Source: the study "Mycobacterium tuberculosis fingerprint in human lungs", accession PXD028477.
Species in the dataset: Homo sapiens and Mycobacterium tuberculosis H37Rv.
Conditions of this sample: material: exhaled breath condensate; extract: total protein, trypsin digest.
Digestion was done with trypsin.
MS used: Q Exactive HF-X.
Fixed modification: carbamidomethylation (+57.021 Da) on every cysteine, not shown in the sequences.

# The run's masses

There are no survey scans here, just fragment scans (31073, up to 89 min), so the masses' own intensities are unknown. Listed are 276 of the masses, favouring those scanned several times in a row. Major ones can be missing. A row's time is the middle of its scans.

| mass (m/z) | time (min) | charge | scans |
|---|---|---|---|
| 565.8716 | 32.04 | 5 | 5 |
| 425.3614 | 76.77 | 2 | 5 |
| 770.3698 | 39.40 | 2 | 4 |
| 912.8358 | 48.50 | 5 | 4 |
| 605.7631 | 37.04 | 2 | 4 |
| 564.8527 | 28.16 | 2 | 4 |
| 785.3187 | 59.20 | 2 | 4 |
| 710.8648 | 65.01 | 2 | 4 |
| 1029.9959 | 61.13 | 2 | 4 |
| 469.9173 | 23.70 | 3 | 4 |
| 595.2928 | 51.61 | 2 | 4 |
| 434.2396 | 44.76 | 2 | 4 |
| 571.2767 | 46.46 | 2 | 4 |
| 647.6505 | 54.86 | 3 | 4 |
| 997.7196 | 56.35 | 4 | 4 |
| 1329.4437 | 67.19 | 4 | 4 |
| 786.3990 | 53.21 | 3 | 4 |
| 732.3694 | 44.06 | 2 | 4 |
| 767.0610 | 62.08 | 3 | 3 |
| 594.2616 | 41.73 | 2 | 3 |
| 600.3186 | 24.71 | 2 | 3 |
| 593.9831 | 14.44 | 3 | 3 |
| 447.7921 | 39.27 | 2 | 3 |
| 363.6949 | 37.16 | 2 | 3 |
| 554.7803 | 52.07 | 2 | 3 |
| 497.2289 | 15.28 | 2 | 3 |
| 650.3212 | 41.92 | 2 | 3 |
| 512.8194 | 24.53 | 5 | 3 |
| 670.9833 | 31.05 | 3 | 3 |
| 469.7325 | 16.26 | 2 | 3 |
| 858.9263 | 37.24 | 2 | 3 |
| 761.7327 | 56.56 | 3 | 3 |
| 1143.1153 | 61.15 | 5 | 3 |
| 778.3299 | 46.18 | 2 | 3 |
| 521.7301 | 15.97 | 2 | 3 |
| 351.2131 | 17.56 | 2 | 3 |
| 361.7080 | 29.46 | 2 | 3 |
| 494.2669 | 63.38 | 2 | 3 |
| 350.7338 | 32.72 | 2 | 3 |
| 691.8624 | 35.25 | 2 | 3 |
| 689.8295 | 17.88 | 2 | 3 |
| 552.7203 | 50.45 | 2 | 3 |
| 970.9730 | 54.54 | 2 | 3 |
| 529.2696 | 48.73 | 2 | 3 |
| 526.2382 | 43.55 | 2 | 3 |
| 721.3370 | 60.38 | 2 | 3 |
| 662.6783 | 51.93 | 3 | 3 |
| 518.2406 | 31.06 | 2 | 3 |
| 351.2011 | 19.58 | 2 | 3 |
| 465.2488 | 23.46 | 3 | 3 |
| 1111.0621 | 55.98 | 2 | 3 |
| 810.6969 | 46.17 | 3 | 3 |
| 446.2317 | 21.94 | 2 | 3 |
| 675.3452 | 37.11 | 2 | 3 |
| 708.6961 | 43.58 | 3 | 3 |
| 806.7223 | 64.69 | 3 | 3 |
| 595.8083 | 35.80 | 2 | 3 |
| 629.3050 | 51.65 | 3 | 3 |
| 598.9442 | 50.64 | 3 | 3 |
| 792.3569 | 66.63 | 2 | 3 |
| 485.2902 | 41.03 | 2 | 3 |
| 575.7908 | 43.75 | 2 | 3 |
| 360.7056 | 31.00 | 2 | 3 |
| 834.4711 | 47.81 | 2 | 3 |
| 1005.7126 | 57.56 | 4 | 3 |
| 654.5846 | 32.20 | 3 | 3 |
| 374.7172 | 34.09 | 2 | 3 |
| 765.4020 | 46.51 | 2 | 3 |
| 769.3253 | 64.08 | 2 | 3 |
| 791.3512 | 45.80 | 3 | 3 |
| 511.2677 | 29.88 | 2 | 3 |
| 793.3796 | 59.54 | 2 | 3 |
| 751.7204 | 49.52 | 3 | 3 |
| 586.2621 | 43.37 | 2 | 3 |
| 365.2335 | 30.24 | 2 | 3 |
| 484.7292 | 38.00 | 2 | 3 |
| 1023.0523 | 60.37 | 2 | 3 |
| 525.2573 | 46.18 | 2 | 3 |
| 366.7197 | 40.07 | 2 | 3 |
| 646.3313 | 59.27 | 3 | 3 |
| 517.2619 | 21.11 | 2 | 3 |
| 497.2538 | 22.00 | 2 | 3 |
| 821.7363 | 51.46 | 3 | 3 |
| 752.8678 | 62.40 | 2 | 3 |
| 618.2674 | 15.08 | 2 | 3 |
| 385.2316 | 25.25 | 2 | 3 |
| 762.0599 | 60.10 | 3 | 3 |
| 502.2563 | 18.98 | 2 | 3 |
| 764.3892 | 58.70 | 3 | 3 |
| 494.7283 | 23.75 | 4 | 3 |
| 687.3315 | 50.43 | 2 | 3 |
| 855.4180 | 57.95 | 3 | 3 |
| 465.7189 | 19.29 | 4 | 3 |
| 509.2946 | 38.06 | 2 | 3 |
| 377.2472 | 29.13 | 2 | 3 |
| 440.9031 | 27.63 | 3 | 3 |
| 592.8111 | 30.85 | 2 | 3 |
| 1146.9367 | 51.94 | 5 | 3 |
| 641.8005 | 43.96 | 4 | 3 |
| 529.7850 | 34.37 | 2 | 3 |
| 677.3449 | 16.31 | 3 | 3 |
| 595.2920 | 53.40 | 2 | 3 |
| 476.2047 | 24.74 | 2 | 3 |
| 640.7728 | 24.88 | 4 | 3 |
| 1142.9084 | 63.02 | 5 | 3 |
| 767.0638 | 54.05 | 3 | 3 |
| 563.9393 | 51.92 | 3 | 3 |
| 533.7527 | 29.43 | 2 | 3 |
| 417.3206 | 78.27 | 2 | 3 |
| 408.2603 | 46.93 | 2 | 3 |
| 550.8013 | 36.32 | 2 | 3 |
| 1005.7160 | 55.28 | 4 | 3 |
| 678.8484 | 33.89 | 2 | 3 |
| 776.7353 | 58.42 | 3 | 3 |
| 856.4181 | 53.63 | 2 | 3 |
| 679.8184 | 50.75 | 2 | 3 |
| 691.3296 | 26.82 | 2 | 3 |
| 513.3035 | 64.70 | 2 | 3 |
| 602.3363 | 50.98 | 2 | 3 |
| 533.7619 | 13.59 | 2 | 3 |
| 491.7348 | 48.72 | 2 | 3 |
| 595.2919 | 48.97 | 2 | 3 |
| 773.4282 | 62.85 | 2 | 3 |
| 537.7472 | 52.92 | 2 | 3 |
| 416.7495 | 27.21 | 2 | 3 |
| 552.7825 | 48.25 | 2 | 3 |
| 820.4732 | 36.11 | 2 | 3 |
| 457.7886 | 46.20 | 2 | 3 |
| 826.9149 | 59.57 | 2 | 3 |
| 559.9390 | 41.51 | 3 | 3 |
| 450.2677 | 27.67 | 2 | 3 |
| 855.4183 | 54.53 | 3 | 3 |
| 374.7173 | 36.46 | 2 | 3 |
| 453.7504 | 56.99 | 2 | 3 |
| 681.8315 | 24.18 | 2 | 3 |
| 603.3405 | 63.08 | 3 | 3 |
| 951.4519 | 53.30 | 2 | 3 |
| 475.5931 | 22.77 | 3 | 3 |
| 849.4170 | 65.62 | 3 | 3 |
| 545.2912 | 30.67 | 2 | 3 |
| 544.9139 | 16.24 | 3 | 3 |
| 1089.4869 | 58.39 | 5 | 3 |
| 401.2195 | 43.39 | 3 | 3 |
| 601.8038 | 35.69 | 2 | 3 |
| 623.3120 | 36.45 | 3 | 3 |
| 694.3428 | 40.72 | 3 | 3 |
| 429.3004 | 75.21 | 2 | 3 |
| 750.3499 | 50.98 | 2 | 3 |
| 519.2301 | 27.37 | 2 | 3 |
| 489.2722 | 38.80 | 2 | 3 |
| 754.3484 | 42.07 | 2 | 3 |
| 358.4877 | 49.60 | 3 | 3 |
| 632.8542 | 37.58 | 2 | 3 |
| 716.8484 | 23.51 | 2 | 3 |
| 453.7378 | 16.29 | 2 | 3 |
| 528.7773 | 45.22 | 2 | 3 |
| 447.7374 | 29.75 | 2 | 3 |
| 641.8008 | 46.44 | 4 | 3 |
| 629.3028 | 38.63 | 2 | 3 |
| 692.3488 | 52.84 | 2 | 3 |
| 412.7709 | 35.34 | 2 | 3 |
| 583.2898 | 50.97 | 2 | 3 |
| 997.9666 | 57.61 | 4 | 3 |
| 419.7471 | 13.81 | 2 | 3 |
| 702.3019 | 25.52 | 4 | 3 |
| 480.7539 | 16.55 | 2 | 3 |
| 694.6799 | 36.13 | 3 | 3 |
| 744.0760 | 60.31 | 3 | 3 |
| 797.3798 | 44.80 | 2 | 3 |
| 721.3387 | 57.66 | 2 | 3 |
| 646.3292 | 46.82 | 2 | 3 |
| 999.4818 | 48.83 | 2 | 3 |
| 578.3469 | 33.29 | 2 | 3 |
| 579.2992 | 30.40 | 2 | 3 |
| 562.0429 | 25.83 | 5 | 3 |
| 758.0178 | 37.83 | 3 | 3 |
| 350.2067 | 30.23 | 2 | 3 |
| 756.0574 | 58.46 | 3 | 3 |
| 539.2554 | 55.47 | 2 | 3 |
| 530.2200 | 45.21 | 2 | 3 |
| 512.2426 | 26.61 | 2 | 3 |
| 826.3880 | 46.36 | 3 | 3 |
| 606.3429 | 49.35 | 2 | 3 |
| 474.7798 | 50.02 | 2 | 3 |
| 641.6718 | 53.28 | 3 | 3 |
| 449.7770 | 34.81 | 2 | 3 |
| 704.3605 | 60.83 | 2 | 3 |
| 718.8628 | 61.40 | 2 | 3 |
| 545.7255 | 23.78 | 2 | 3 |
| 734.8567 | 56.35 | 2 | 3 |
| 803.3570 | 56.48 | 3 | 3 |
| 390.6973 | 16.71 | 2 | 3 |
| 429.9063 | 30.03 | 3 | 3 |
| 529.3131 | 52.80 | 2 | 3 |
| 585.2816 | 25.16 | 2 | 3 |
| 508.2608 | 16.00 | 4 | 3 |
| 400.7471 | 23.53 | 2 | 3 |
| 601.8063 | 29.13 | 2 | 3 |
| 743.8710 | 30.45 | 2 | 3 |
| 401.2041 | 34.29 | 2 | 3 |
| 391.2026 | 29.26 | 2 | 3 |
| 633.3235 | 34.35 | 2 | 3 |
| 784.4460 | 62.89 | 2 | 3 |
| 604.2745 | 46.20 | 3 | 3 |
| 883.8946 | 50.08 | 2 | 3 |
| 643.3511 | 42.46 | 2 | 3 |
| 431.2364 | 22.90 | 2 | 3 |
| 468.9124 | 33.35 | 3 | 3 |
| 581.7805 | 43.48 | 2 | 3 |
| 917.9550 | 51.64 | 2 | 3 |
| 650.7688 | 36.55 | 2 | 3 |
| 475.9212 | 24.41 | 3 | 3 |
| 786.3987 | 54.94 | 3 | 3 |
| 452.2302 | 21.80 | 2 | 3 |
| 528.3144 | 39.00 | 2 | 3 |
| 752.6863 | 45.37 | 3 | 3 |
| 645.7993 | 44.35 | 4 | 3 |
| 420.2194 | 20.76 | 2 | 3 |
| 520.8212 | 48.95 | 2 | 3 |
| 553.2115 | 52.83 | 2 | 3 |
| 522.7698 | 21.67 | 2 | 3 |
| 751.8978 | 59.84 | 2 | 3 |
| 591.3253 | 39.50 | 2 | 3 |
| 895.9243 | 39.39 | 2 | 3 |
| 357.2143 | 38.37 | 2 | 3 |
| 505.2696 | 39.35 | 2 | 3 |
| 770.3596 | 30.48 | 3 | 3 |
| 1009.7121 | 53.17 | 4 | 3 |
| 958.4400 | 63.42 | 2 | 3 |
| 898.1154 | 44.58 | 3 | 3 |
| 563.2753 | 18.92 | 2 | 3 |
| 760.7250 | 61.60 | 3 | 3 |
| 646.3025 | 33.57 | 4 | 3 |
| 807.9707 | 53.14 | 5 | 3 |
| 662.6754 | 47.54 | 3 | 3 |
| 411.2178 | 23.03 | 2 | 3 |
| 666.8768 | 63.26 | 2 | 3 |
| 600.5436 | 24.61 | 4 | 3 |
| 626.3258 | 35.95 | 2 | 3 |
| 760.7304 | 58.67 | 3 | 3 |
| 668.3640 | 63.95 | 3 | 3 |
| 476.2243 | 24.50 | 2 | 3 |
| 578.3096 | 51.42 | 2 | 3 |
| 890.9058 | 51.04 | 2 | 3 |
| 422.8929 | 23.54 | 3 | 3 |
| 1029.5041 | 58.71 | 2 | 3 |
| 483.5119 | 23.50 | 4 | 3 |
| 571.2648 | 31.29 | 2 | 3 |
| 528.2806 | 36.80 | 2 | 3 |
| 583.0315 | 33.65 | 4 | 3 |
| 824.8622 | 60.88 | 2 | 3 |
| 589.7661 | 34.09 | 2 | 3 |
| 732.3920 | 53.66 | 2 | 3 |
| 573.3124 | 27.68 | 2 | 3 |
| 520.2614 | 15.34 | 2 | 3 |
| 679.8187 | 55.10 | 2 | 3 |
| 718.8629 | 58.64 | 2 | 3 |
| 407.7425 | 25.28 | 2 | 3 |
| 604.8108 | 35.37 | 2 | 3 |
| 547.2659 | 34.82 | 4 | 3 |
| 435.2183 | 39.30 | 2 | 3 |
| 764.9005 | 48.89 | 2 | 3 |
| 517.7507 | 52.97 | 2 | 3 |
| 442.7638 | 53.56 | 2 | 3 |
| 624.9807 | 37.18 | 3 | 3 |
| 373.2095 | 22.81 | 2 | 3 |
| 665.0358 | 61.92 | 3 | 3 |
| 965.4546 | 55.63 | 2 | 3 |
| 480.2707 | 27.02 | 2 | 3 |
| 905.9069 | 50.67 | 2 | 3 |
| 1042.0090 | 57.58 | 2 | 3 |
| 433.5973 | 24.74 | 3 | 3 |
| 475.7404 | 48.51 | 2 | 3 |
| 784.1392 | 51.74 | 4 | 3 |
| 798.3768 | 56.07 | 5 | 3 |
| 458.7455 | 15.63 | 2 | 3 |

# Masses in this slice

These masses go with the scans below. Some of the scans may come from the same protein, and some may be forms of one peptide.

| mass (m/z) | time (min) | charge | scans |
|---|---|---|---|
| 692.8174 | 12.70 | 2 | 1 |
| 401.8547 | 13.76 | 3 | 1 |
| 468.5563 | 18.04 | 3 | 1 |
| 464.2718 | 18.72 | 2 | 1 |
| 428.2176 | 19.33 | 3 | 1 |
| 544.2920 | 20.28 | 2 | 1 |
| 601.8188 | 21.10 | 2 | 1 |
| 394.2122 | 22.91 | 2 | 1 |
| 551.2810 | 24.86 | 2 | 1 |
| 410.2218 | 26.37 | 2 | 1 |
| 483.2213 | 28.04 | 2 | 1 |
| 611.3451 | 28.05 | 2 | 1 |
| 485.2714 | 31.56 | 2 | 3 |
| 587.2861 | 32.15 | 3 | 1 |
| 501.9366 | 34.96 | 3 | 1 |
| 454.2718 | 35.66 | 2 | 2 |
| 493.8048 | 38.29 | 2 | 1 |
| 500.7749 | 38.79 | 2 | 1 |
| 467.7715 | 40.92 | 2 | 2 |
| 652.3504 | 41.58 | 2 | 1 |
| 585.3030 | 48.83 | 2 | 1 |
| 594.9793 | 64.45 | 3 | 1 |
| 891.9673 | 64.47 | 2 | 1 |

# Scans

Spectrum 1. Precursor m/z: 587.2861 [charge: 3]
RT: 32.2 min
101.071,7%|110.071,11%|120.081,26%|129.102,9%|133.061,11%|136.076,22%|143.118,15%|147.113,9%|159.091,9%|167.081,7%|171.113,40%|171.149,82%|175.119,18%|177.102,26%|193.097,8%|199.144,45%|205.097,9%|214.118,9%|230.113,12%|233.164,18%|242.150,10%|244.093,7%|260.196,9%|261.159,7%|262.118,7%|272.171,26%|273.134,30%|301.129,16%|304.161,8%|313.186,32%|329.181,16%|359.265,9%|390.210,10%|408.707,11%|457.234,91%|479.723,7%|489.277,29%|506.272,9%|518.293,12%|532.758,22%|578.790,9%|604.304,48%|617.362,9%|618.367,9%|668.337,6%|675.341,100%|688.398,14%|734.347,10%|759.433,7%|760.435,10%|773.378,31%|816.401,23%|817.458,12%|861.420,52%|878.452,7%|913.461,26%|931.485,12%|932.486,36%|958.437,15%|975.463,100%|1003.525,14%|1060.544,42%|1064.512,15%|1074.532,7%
Top candidate: GFGYGTLPGHPVSGEER
Certainty: 90%
Ion assignments: 110.071 is imm. H, 120.081 is imm. F, 136.076 is imm. Y, 175.119 is y1, 177.102 is a2, 205.097 is b2, 262.118 is b3, 304.161 is y2, 532.758 is y10(2+), 668.337 is y13(2+), 773.378 is y7, 1064.512 is y10
Looks chimeric with: IGADGAAVLTER, charge 2, m/z 586.82; its peaks: 171.113 is b2, 242.150 is b3, 518.293 is y4, 617.362 is y5, 688.398 is y6, 759.433 is y7, 931.485 is y9

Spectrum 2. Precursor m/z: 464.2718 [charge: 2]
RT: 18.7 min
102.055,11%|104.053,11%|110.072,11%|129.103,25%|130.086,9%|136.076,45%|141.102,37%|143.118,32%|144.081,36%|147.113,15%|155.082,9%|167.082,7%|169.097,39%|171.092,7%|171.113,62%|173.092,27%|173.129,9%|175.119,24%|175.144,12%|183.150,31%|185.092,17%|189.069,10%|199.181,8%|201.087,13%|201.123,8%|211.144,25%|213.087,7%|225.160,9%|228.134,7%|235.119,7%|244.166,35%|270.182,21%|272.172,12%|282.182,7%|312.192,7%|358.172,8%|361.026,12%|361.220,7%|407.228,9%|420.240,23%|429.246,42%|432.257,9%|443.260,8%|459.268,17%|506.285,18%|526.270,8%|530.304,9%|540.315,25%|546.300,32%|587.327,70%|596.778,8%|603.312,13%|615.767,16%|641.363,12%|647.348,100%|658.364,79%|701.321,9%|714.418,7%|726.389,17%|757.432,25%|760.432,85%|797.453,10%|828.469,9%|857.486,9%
Top candidate: VAVAGAGAVGR
Certainty: 99%
Ion assignments: 143.118 is a2, 171.113 is b2, 175.119 is y1, 228.134 is internal-VAG, 270.182 is b3, 459.268 is y5, 530.304 is y6, 587.327 is y7, 658.364 is y8, 757.432 is y9, 828.469 is y10
Looks chimeric with: MGVTPPQAK, charge 2, m/z 464.75; its peaks: 147.113 is y1, 189.069 is b2, 443.260 is y4, 540.315 is y5, 641.363 is y6, 797.453 is y8

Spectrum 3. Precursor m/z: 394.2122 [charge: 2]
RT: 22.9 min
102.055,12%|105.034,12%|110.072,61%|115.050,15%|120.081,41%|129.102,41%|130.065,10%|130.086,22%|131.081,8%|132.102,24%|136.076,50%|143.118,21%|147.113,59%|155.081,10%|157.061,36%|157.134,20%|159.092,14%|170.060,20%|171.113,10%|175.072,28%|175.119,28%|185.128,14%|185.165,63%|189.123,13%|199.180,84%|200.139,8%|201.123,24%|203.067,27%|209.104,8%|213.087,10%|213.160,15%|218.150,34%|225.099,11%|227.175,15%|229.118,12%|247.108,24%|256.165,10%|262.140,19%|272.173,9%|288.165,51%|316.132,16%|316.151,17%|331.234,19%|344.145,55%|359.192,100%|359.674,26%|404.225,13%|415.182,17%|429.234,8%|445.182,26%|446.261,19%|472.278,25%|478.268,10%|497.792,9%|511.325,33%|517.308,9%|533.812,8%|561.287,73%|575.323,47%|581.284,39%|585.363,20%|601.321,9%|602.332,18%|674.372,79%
Top candidate: SDLLPDK
Certainty: 99%
Ion assignments: 129.102 is y1-18, 130.086 is y1-17, 147.113 is y1, 175.072 is a2, 203.067 is b2, 262.140 is y2, 316.151 is b3, 359.192 is y3, 429.234 is b4, 472.278 is y4, 585.363 is y5
Looks chimeric with: IIDDLAK, charge 2, m/z 394.23; its peaks: 218.150 is y2, 227.175 is b2, 331.234 is y3, 446.261 is y4, 561.287 is y5, 674.372 is y6

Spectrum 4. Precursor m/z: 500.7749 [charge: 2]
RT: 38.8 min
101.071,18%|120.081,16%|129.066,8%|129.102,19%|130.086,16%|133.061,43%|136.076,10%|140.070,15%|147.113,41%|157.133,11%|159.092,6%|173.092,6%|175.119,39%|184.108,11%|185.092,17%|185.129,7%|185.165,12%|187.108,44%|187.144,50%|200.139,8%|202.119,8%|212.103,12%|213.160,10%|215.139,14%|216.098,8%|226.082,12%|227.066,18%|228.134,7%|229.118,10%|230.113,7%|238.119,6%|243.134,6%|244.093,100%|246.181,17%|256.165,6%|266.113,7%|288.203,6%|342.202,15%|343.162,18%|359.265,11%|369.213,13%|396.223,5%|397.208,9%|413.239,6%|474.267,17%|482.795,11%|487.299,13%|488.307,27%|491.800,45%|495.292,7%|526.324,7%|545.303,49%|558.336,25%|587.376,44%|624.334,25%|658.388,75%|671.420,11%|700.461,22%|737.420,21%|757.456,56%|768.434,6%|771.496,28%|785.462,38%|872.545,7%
Top candidate: DQVLAALDR
Certainty: 99%
Ion assignments: 101.071 is imm. Q, 175.119 is y1, 216.098 is a2, 226.082 is b2-18, 227.066 is b2-17, 244.093 is b2, 256.165 is internal-LAA, 343.162 is b3, 474.267 is y4, 545.303 is y5, 658.388 is y6, 757.456 is y7

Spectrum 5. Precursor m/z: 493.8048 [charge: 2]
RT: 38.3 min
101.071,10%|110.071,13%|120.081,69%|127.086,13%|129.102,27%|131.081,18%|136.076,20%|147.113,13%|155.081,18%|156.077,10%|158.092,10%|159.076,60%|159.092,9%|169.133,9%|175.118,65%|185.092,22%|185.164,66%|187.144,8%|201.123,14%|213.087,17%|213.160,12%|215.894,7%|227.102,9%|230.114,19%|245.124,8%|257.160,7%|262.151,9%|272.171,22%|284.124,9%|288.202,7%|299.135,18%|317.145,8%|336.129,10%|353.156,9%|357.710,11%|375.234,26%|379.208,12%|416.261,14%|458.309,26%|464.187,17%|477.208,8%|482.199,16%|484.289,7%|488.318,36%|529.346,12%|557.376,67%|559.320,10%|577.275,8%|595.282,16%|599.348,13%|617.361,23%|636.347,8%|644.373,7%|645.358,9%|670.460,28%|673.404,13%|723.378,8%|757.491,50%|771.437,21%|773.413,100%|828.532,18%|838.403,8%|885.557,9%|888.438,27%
Top candidate: TGASIVAIVR
Certainty: 99%
Ion assignments: 131.081 is a2, 158.092 is y1-17, 159.076 is b2, 175.118 is y1, 230.114 is b3, 257.160 is y2-17, 299.135 is b4-18, 317.145 is b4, 458.309 is y4, 557.376 is y5, 670.460 is y6, 757.491 is y7, 828.532 is y8, 885.557 is y9

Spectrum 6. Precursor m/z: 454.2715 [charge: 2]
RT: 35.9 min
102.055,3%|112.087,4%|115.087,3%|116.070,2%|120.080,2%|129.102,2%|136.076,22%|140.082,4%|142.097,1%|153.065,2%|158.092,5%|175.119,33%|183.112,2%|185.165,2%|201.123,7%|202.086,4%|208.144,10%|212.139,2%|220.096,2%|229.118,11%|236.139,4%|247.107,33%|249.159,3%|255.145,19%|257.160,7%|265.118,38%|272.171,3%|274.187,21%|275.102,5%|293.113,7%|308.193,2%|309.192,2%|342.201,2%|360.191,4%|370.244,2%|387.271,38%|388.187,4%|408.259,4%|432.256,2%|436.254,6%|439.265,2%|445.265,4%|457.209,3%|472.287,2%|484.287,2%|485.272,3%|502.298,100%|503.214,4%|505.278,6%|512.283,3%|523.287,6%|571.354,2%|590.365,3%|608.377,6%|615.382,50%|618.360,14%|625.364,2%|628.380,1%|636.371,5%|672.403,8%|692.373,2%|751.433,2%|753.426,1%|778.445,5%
Top candidate: SLQPPLPR
Certainty: 25%
Also possible: APAPVSLPR (15%)
Ion assignments, assuming the first: 112.087 is imm. R-17, 158.092 is y1-17, 175.119 is y1, 183.112 is b2-18, 201.123 is b2, 255.145 is y2-17, 272.171 is y2, 445.265 is prec-18(2+), 505.278 is b5-18, 523.287 is b5, 608.377 is a6, 618.360 is b6-18, 636.371 is b6
Looks chimeric with: EYIDIVR, charge 2, m/z 454.25; its peaks: 274.187 is y2, 293.113 is b2, 387.271 is y3, 502.298 is y4, 615.382 is y5, 778.445 is y6

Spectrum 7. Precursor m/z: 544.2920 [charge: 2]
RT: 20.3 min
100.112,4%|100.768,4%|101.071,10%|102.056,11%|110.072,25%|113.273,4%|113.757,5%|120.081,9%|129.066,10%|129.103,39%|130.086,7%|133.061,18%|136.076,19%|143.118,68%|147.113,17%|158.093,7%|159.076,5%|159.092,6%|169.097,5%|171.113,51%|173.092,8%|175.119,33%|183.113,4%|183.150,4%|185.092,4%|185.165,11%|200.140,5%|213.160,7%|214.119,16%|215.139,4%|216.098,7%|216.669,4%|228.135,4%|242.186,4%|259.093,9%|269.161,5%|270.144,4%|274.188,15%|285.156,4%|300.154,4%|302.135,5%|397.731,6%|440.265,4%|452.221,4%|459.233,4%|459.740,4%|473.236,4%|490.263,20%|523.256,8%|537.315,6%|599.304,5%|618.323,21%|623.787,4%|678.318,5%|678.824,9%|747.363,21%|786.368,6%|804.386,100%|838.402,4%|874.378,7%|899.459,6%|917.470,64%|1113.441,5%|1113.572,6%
Top candidate: AVLGEQSEVR
Certainty: 99%
Ion assignments: 101.071 is imm. Q, 102.056 is imm. E, 143.118 is a2, 158.093 is y1-17, 171.113 is b2, 175.119 is y1, 185.165 is internal-VL-28, 213.160 is internal-VL, 216.098 is internal-QS, 274.188 is y2, 300.154 is internal-LGE, 473.236 is y4-17, 490.263 is y4, 618.323 is y5, 747.363 is y6, 786.368 is y7-18, 804.386 is y7, 899.459 is y8-18, 917.470 is y8

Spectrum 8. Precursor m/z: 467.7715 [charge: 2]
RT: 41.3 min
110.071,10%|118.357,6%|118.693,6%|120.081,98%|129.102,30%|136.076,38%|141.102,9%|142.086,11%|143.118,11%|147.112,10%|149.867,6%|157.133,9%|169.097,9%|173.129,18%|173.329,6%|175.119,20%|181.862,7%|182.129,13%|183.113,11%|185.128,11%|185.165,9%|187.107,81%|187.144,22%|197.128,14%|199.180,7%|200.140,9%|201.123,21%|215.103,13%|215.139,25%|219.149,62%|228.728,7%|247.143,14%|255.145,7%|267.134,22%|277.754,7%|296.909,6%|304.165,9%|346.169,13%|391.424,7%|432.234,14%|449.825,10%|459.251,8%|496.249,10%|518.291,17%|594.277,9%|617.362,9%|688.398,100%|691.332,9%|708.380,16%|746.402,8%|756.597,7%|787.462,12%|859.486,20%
Top candidate: FVGLLTER
Certainty: 95%
Ion assignments: 120.081 is imm. F, 175.119 is y1, 219.149 is a2, 247.143 is b2, 304.165 is b3, 459.251 is prec-17(2+), 518.291 is y4, 688.398 is y6, 787.462 is y7

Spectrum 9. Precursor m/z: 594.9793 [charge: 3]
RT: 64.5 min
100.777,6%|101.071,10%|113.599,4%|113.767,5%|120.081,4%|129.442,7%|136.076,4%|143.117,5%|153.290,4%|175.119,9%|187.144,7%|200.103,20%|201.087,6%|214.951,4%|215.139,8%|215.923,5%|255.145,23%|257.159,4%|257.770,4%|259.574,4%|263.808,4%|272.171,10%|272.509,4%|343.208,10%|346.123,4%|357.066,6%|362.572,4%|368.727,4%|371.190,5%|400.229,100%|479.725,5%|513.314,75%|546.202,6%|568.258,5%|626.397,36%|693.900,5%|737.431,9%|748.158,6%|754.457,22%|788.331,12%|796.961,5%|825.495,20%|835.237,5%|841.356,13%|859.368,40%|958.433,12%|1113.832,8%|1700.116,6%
Top candidate: LTDEEAEAVAQILGAPR
Certainty: 99%
Ion assignments: 101.071 is imm. Q, 175.119 is y1, 187.144 is a2, 200.103 is internal-AQ, 201.087 is internal-EA, 215.139 is b2, 255.145 is y2-17, 257.159 is y5(2+), 272.171 is y2, 343.208 is y3, 346.123 is internal-TDE, 371.190 is internal-AEAV, 400.229 is y4, 513.314 is y5, 626.397 is y6, 737.431 is y7-17, 754.457 is y7, 788.331 is b7, 825.495 is y8, 841.356 is b8-18, 859.368 is b8, 958.433 is b9

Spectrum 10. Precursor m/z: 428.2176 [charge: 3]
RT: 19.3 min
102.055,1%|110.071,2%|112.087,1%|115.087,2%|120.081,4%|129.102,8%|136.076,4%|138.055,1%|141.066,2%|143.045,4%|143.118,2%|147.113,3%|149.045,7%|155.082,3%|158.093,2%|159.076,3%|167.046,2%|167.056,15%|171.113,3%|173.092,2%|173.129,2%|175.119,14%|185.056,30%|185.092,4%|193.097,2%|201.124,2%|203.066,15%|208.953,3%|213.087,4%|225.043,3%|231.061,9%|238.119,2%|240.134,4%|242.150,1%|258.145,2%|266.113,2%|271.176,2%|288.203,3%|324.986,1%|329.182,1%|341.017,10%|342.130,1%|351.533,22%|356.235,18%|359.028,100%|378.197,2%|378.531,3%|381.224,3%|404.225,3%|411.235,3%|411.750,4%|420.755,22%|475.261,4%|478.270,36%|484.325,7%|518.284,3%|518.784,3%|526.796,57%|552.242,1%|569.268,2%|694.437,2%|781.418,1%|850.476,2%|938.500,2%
Top candidate: DDPDEARPVLR
Certainty: 99%
Ion assignments: 102.055 is imm. E, 112.087 is imm. R-17, 158.093 is y1-17, 175.119 is y1, 203.066 is a2, 231.061 is b2, 271.176 is y2-17, 288.203 is y2, 342.130 is internal-PDE, 351.533 is y9(3+), 356.235 is y6(2+), 411.750 is y7-18(2+), 420.755 is y7(2+), 478.270 is y8(2+), 484.325 is y4, 518.284 is y9-17(2+), 518.784 is y9-17(2+) iso1, 526.796 is y9(2+), 569.268 is internal-PDEAR, 694.437 is y6-17, 938.500 is y8-17

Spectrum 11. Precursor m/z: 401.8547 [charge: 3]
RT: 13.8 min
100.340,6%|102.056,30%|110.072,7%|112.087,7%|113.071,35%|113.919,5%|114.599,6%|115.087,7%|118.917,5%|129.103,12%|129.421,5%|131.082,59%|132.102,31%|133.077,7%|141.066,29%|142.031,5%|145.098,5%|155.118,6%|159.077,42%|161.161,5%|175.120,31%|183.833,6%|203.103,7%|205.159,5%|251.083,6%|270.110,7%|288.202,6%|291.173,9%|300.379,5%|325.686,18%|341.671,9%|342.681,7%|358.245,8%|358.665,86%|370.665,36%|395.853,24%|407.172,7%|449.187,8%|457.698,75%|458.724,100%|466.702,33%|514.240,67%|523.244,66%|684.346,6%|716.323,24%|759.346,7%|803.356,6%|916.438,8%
Top candidate: unassigned

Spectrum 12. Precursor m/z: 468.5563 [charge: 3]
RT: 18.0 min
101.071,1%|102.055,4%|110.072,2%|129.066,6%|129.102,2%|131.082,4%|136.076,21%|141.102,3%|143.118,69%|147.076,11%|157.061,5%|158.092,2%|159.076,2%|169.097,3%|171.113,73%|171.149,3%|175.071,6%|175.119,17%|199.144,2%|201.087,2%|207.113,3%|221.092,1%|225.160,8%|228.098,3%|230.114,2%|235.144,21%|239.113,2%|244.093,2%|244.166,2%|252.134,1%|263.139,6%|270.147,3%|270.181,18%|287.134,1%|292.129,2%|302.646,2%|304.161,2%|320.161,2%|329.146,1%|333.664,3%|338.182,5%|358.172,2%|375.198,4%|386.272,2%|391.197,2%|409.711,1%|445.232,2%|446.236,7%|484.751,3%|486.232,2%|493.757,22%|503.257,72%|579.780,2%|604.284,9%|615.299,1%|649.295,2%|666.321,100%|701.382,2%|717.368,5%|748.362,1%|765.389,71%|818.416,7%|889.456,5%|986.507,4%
Top candidate: SSAGDPATLHEYR
Certainty: 99%
Ion assignments: 102.055 is imm. E, 110.072 is imm. H, 136.076 is imm. Y, 147.076 is a2, 157.061 is b2-18, 158.092 is y1-17, 175.071 is b2, 175.119 is y1, 228.098 is b3-18, 244.093 is internal-AGD, 252.134 is internal-PAT-18, 270.147 is internal-PAT, 302.646 is y4(2+), 338.182 is y2, 409.711 is y6(2+), 445.232 is y7(2+), 484.751 is y8-18(2+), 493.757 is y8(2+), 579.780 is y10(2+), 604.284 is y4, 615.299 is y11(2+), 717.368 is y5, 818.416 is y6, 889.456 is y7, 986.507 is y8

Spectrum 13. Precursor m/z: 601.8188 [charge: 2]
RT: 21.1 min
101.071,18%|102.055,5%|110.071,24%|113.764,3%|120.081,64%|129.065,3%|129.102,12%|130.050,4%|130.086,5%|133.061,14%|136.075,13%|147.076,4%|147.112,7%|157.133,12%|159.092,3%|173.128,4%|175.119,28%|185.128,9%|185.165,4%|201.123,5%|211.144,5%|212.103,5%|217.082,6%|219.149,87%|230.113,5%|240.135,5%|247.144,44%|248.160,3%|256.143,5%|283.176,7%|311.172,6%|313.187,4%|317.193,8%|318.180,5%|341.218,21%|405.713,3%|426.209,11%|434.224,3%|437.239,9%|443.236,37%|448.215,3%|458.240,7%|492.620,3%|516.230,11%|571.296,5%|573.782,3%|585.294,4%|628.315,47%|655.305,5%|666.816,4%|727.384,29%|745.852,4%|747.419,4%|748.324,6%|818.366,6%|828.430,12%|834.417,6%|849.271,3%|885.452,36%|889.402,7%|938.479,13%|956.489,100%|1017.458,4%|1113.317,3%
Top candidate: FVAGTVGQPGNR
Certainty: 99%
Ion assignments: 101.071 is imm. Q, 120.081 is imm. F, 129.065 is internal-AG, 173.128 is internal-TV-28, 175.119 is y1, 201.123 is internal-TV, 212.103 is internal-AGT-18, 219.149 is a2, 230.113 is internal-AGT, 247.144 is b2, 318.180 is b3, 405.713 is y8-18(2+), 426.209 is y4-17, 434.224 is y9-18(2+), 443.236 is y4, 458.240 is b5-18, 571.296 is y5, 628.315 is y6, 727.384 is y7, 828.430 is y8, 885.452 is y9, 938.479 is y10-18, 956.489 is y10

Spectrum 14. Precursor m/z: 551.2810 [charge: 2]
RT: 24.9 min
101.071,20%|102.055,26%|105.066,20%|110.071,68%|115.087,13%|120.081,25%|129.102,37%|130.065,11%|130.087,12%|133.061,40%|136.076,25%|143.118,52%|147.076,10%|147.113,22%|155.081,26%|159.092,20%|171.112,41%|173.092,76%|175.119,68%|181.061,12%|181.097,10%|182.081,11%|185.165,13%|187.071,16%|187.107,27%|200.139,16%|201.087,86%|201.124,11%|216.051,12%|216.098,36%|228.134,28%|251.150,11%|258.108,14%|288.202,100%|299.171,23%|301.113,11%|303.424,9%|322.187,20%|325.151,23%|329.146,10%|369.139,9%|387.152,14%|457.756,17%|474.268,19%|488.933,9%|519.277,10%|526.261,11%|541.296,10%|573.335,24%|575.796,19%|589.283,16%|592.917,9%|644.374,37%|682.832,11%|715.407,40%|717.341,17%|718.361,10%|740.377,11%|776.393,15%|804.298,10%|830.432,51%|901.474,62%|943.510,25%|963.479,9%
Top candidate: AEADAAVADIR
Certainty: 99%
Ion assignments: 102.055 is imm. E, 173.092 is a2, 175.119 is y1, 201.087 is b2, 258.108 is internal-ADA, 288.202 is y2, 329.146 is internal-ADAA, 369.139 is b4-18, 387.152 is b4, 474.268 is y4, 573.335 is y5, 644.374 is y6, 715.407 is y7, 830.432 is y8, 901.474 is y9

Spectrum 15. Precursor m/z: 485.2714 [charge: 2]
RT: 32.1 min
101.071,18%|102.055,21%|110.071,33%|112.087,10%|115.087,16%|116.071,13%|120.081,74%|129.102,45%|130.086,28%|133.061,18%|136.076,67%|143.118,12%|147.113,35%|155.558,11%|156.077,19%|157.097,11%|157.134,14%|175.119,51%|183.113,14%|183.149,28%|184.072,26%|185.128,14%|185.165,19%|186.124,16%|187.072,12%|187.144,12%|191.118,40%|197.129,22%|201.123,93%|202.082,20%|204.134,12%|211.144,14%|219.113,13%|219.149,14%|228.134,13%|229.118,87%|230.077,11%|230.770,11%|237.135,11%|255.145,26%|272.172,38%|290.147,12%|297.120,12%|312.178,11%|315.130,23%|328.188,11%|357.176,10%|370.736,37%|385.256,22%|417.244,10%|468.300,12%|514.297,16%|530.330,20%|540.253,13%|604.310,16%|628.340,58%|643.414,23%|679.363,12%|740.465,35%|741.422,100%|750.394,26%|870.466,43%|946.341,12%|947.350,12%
Top candidate: VELNELPR
Certainty: 99%
Ion assignments: 102.055 is imm. E, 112.087 is imm. R-17, 175.119 is y1, 201.123 is a2, 229.118 is b2, 255.145 is y2-17, 272.172 is y2, 357.176 is internal-ELN, 385.256 is y3, 514.297 is y4, 628.340 is y5, 741.422 is y6, 870.466 is y7
Looks chimeric with: NDPLLNVGK, charge 2, m/z 485.27; its peaks: 147.113 is y1, 204.134 is y2, 230.077 is b2, 417.244 is y4, 530.330 is y5, 643.414 is y6, 740.465 is y7

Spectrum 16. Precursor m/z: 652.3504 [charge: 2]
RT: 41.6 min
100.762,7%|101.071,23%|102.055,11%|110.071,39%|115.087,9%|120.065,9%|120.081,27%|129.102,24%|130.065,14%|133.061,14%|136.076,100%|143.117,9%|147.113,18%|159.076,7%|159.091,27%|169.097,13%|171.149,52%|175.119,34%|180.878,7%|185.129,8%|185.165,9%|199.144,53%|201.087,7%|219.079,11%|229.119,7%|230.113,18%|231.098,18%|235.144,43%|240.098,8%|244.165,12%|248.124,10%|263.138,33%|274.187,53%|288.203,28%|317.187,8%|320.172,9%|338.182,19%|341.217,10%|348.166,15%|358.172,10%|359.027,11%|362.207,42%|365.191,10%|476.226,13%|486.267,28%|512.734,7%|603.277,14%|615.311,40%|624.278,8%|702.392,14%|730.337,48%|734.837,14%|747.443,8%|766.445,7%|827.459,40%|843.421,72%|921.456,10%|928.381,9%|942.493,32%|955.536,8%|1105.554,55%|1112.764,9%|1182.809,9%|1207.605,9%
Top candidate: VVYVIDEPDVR
Certainty: 99%
Ion assignments: 102.055 is imm. E, 136.076 is imm. Y, 171.149 is a2, 175.119 is y1, 199.144 is b2, 229.119 is internal-ID, 235.144 is internal-VY-28, 263.138 is internal-VY, 274.187 is y2, 362.207 is b3, 486.267 is y4, 615.311 is y5, 730.337 is y6, 843.421 is y7, 942.493 is y8, 1105.554 is y9

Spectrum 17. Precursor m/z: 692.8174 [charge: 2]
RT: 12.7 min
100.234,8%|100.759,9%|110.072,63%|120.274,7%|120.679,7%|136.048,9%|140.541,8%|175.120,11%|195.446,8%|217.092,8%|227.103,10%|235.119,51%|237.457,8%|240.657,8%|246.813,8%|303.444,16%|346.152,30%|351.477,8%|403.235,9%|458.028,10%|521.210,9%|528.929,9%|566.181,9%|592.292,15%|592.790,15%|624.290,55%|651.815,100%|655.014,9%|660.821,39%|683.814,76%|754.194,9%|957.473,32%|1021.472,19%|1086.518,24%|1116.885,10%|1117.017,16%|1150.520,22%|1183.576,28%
Top candidate: unknown

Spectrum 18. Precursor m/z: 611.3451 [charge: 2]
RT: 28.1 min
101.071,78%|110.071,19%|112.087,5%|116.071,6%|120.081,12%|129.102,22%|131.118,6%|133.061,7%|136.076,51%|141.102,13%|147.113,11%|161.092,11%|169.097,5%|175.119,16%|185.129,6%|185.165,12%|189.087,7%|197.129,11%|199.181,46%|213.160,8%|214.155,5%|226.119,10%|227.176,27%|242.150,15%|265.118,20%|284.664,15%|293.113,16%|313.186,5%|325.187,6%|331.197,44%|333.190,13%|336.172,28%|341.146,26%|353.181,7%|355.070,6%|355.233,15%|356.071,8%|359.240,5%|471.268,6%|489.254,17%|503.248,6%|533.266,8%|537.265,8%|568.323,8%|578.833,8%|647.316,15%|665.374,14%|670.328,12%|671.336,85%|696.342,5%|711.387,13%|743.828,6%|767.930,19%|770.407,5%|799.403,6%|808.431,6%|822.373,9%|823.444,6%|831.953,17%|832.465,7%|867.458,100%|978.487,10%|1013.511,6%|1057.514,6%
Top candidate: LLQPVPAGDPSK
Certainty: 99%
Ion assignments: 101.071 is imm. Q, 129.102 is y1-18, 147.113 is y1, 199.181 is a2, 226.119 is internal-PAG, 227.176 is b2, 313.186 is y3-18, 325.187 is internal-QPV, 331.197 is y3, 336.172 is y7(2+), 341.146 is internal-PAGD, 355.233 is b3, 489.254 is y10-18(2+), 503.248 is y5, 537.265 is internal-PVPAGD, 671.336 is y7, 770.407 is y8, 867.458 is y9, 978.487 is y10-17

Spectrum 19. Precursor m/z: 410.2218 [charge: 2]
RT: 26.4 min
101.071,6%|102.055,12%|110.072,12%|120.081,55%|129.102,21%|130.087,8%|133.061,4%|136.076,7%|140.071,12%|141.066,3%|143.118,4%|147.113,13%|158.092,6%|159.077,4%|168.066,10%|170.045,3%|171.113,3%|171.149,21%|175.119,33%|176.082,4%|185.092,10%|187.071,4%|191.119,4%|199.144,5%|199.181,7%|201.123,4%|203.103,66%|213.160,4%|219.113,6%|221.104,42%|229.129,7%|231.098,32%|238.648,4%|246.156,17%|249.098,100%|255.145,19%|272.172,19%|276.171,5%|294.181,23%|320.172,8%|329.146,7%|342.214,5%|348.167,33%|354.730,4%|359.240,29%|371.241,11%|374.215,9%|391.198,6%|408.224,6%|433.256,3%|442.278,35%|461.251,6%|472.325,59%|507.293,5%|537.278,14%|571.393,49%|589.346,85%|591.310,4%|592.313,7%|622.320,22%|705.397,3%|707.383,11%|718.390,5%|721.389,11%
Top candidate: TEFAVPR
Certainty: 99%
Ion assignments: 102.055 is imm. E, 120.081 is imm. F, 158.092 is y1-17, 175.119 is y1, 203.103 is a2, 231.098 is b2, 255.145 is y2-17, 272.172 is y2, 371.241 is y3, 442.278 is y4, 589.346 is y5, 718.390 is y6

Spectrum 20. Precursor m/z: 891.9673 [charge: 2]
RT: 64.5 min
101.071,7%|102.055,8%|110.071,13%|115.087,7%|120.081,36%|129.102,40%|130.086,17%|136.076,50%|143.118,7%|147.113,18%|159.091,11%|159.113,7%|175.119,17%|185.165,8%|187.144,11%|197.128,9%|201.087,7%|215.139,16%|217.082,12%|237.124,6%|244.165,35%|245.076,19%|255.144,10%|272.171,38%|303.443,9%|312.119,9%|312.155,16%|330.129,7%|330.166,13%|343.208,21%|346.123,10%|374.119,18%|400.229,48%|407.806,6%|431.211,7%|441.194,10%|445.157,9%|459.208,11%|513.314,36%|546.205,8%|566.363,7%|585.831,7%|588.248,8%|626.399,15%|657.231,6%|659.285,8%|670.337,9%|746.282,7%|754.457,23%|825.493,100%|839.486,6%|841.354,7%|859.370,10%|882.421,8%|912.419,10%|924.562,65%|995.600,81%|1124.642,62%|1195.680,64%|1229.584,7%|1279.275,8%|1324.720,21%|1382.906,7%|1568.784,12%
The same neutral mass as scan 9, at another charge and at about the same time. The peaks in common include scan 9's y1, y2, y3, y4, y5, y6, y7 and y8.
Top candidate: LTDEEAEAVAQILGAPR
Certainty: 99%
Ion assignments: 101.071 is imm. Q, 102.055 is imm. E, 175.119 is y1, 187.144 is a2, 197.128 is b2-18, 201.087 is internal-EA, 215.139 is b2, 217.082 is internal-TD, 245.076 is internal-DE, 255.144 is y2-17, 272.171 is y2, 312.119 is internal-EEA-18, 312.155 is b3-18, 330.129 is internal-EEA, 330.166 is b3, 343.208 is y3, 346.123 is internal-TDE, 374.119 is internal-DEE, 400.229 is y4, 431.211 is a4, 441.194 is b4-18, 445.157 is internal-DEEA, 459.208 is b4, 513.314 is y5, 588.248 is b5, 626.399 is y6, 659.285 is b6, 754.457 is y7, 825.493 is y8, 841.354 is b8-18, 859.370 is b8, 924.562 is y9, 995.600 is y10, 1124.642 is y11, 1195.680 is y12, 1324.720 is y13, 1568.784 is y15

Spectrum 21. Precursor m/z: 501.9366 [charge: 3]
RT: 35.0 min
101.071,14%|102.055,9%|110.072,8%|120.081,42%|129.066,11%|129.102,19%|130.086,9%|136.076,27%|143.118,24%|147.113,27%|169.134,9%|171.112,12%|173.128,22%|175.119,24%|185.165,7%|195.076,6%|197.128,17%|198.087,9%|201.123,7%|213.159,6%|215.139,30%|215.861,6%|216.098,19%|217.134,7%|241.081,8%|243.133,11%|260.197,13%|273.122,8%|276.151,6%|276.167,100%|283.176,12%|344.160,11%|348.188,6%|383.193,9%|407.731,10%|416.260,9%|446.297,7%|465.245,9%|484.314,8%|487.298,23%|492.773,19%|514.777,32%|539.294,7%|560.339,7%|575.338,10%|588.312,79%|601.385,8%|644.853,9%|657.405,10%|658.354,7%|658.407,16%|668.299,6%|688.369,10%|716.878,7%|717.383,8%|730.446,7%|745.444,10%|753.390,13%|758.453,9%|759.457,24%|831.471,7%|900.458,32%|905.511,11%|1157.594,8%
Top candidate: AGSLFVDRPLGDTR
Certainty: 99%
Ion assignments: 101.071 is a2, 120.081 is imm. F, 129.066 is b2, 175.119 is y1, 198.087 is b3-18, 216.098 is b3, 276.167 is y2, 383.193 is internal-PLGD, 407.731 is y7(2+), 465.245 is y8(2+), 514.777 is y9(2+), 588.312 is y10(2+), 644.853 is y11(2+), 658.354 is y6, 688.369 is y12(2+), 716.878 is y13(2+), 717.383 is y13(2+) iso1, 1157.594 is y10-18

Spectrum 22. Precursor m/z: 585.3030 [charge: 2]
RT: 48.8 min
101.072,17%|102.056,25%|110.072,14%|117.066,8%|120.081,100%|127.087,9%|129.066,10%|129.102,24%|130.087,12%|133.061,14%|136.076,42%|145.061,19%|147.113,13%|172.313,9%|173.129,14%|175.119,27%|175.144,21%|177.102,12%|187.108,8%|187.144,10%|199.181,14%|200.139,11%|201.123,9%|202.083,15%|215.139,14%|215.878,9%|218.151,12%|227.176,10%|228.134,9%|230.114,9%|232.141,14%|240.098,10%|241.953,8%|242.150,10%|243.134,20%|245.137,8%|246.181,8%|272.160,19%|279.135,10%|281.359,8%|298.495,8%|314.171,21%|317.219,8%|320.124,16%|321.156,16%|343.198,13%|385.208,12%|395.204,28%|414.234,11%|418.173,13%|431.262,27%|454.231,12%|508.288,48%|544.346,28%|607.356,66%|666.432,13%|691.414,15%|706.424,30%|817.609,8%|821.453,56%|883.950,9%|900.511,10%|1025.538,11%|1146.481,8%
Top candidate: SGGFDVVLYGR
Certainty: 99%
Ion assignments: 117.066 is a2, 120.081 is imm. F, 136.076 is imm. Y, 145.061 is b2, 175.119 is y1, 202.083 is b3, 232.141 is y2, 314.171 is internal-DVV, 320.124 is internal-GFD, 395.204 is y3, 508.288 is y4, 607.356 is y5, 706.424 is y6, 821.453 is y7, 1025.538 is y9

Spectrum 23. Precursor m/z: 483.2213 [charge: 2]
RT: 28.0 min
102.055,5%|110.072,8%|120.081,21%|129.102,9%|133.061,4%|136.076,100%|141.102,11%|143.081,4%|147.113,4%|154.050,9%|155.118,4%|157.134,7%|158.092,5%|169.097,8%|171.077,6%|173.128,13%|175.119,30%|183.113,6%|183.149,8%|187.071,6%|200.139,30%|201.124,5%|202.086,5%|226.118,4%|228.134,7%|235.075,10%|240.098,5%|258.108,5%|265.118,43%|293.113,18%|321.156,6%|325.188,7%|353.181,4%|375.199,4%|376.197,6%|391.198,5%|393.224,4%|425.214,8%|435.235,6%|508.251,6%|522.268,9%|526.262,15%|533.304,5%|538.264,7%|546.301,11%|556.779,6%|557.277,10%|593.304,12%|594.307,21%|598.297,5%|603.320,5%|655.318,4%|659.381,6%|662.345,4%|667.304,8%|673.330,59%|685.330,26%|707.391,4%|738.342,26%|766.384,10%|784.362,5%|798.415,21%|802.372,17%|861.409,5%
Top candidate: YEFTSYR
Certainty: 99%
Ion assignments: 102.055 is imm. E, 120.081 is imm. F, 136.076 is imm. Y, 158.092 is y1-17, 175.119 is y1, 265.118 is a2, 293.113 is b2, 321.156 is y2-17, 425.214 is y3, 508.251 is y4-18, 526.262 is y4, 655.318 is y5-18, 673.330 is y5, 784.362 is y6-18, 802.372 is y6
Looks chimeric with: EGAIAFAER, charge 2, m/z 482.25; its peaks: 187.071 is b2, 258.108 is b3, 375.199 is y3, 522.268 is y4, 593.304 is y5

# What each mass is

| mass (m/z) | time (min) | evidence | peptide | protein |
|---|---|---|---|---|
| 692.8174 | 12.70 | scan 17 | unassigned | - |
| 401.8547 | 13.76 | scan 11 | unassigned | - |
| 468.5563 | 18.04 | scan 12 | SSAGDPATLHEYR | Conserved protein (O06216) |
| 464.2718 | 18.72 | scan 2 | VAVAGAGAVGR | trkA |
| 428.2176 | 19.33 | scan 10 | DDPDEARPVLR | Conserved protein (O05882) |
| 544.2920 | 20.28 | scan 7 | AVLGEQSEVR | pks2 |
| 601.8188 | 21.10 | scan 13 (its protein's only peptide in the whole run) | FVAGTVGQPGNR | Conserved protein (O06241) (rests on one peptide) |
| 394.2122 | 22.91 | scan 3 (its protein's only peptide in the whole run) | SDLLPDK | Rv1289 (rests on one peptide) |
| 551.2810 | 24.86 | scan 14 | AEADAAVADIR | glnH |
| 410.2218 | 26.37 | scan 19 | TEFAVPR | trkA |
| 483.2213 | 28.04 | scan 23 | YEFTSYR | Conserved protein (O05882) |
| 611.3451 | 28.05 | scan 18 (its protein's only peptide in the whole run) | LLQPVPAGDPSK | Conserved protein (O33291) (rests on one peptide) |
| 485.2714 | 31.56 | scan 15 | VELNELPR | pks2 |
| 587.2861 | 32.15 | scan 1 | GFGYGTLPGHPVSGEER | Conserved protein (O06198) |
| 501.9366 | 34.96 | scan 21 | AGSLFVDRPLGDTR | Conserved protein (O05882) |
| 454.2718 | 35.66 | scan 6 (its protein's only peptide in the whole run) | SLQPPLPR (only a guess) | ZNF765, if the peptide is right (rests on one peptide) |
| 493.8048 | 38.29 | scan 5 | TGASIVAIVR | Conserved protein (O05882) |
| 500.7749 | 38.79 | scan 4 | DQVLAALDR | Conserved protein (O06216) |
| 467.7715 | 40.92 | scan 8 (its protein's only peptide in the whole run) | FVGLLTER | helY (rests on one peptide) |
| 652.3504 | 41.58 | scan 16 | VVYVIDEPDVR | Conserved protein (O06198) |
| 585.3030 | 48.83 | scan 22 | SGGFDVVLYGR | Conserved protein (O05882) |
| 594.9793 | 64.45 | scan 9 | LTDEEAEAVAQILGAPR | Conserved protein (O05882) |
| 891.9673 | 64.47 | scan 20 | LTDEEAEAVAQILGAPR | Conserved protein (O05882) |

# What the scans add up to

- Scans 1 and 16: 2 peptides of Conserved protein (Rv2616, O06198, Mycobacterium tuberculosis). These scans cover residues 90-117 of its 166 residues.
- Scans 2 and 19: 2 peptides of Trk system potassium uptake protein TrkA (trkA, P9WFZ3, Mycobacterium tuberculosis). These scans cover residues 3-13 and 87-93 of its 220 residues.
- Scans 4 and 12: 2 peptides of Conserved protein (Rv2161c, O06216, Mycobacterium tuberculosis). These scans cover residues 232-244 and 261-269 of its 288 residues.
- Scans 5, 9, 10, 20, 21, 22 and 23: 6 peptides of Conserved protein (Rv3237c, O05882, Mycobacterium tuberculosis). These scans cover residues 15-21, 32-70, 94-107 and 112-121 of its 160 residues.
- Scans 7 and 15: 2 peptides of Phthioceranic/hydroxyphthioceranic acid synthase (pks2, P9WQE9, Mycobacterium tuberculosis). These scans cover residues 970-979 and 2032-2039 of its 2126 residues.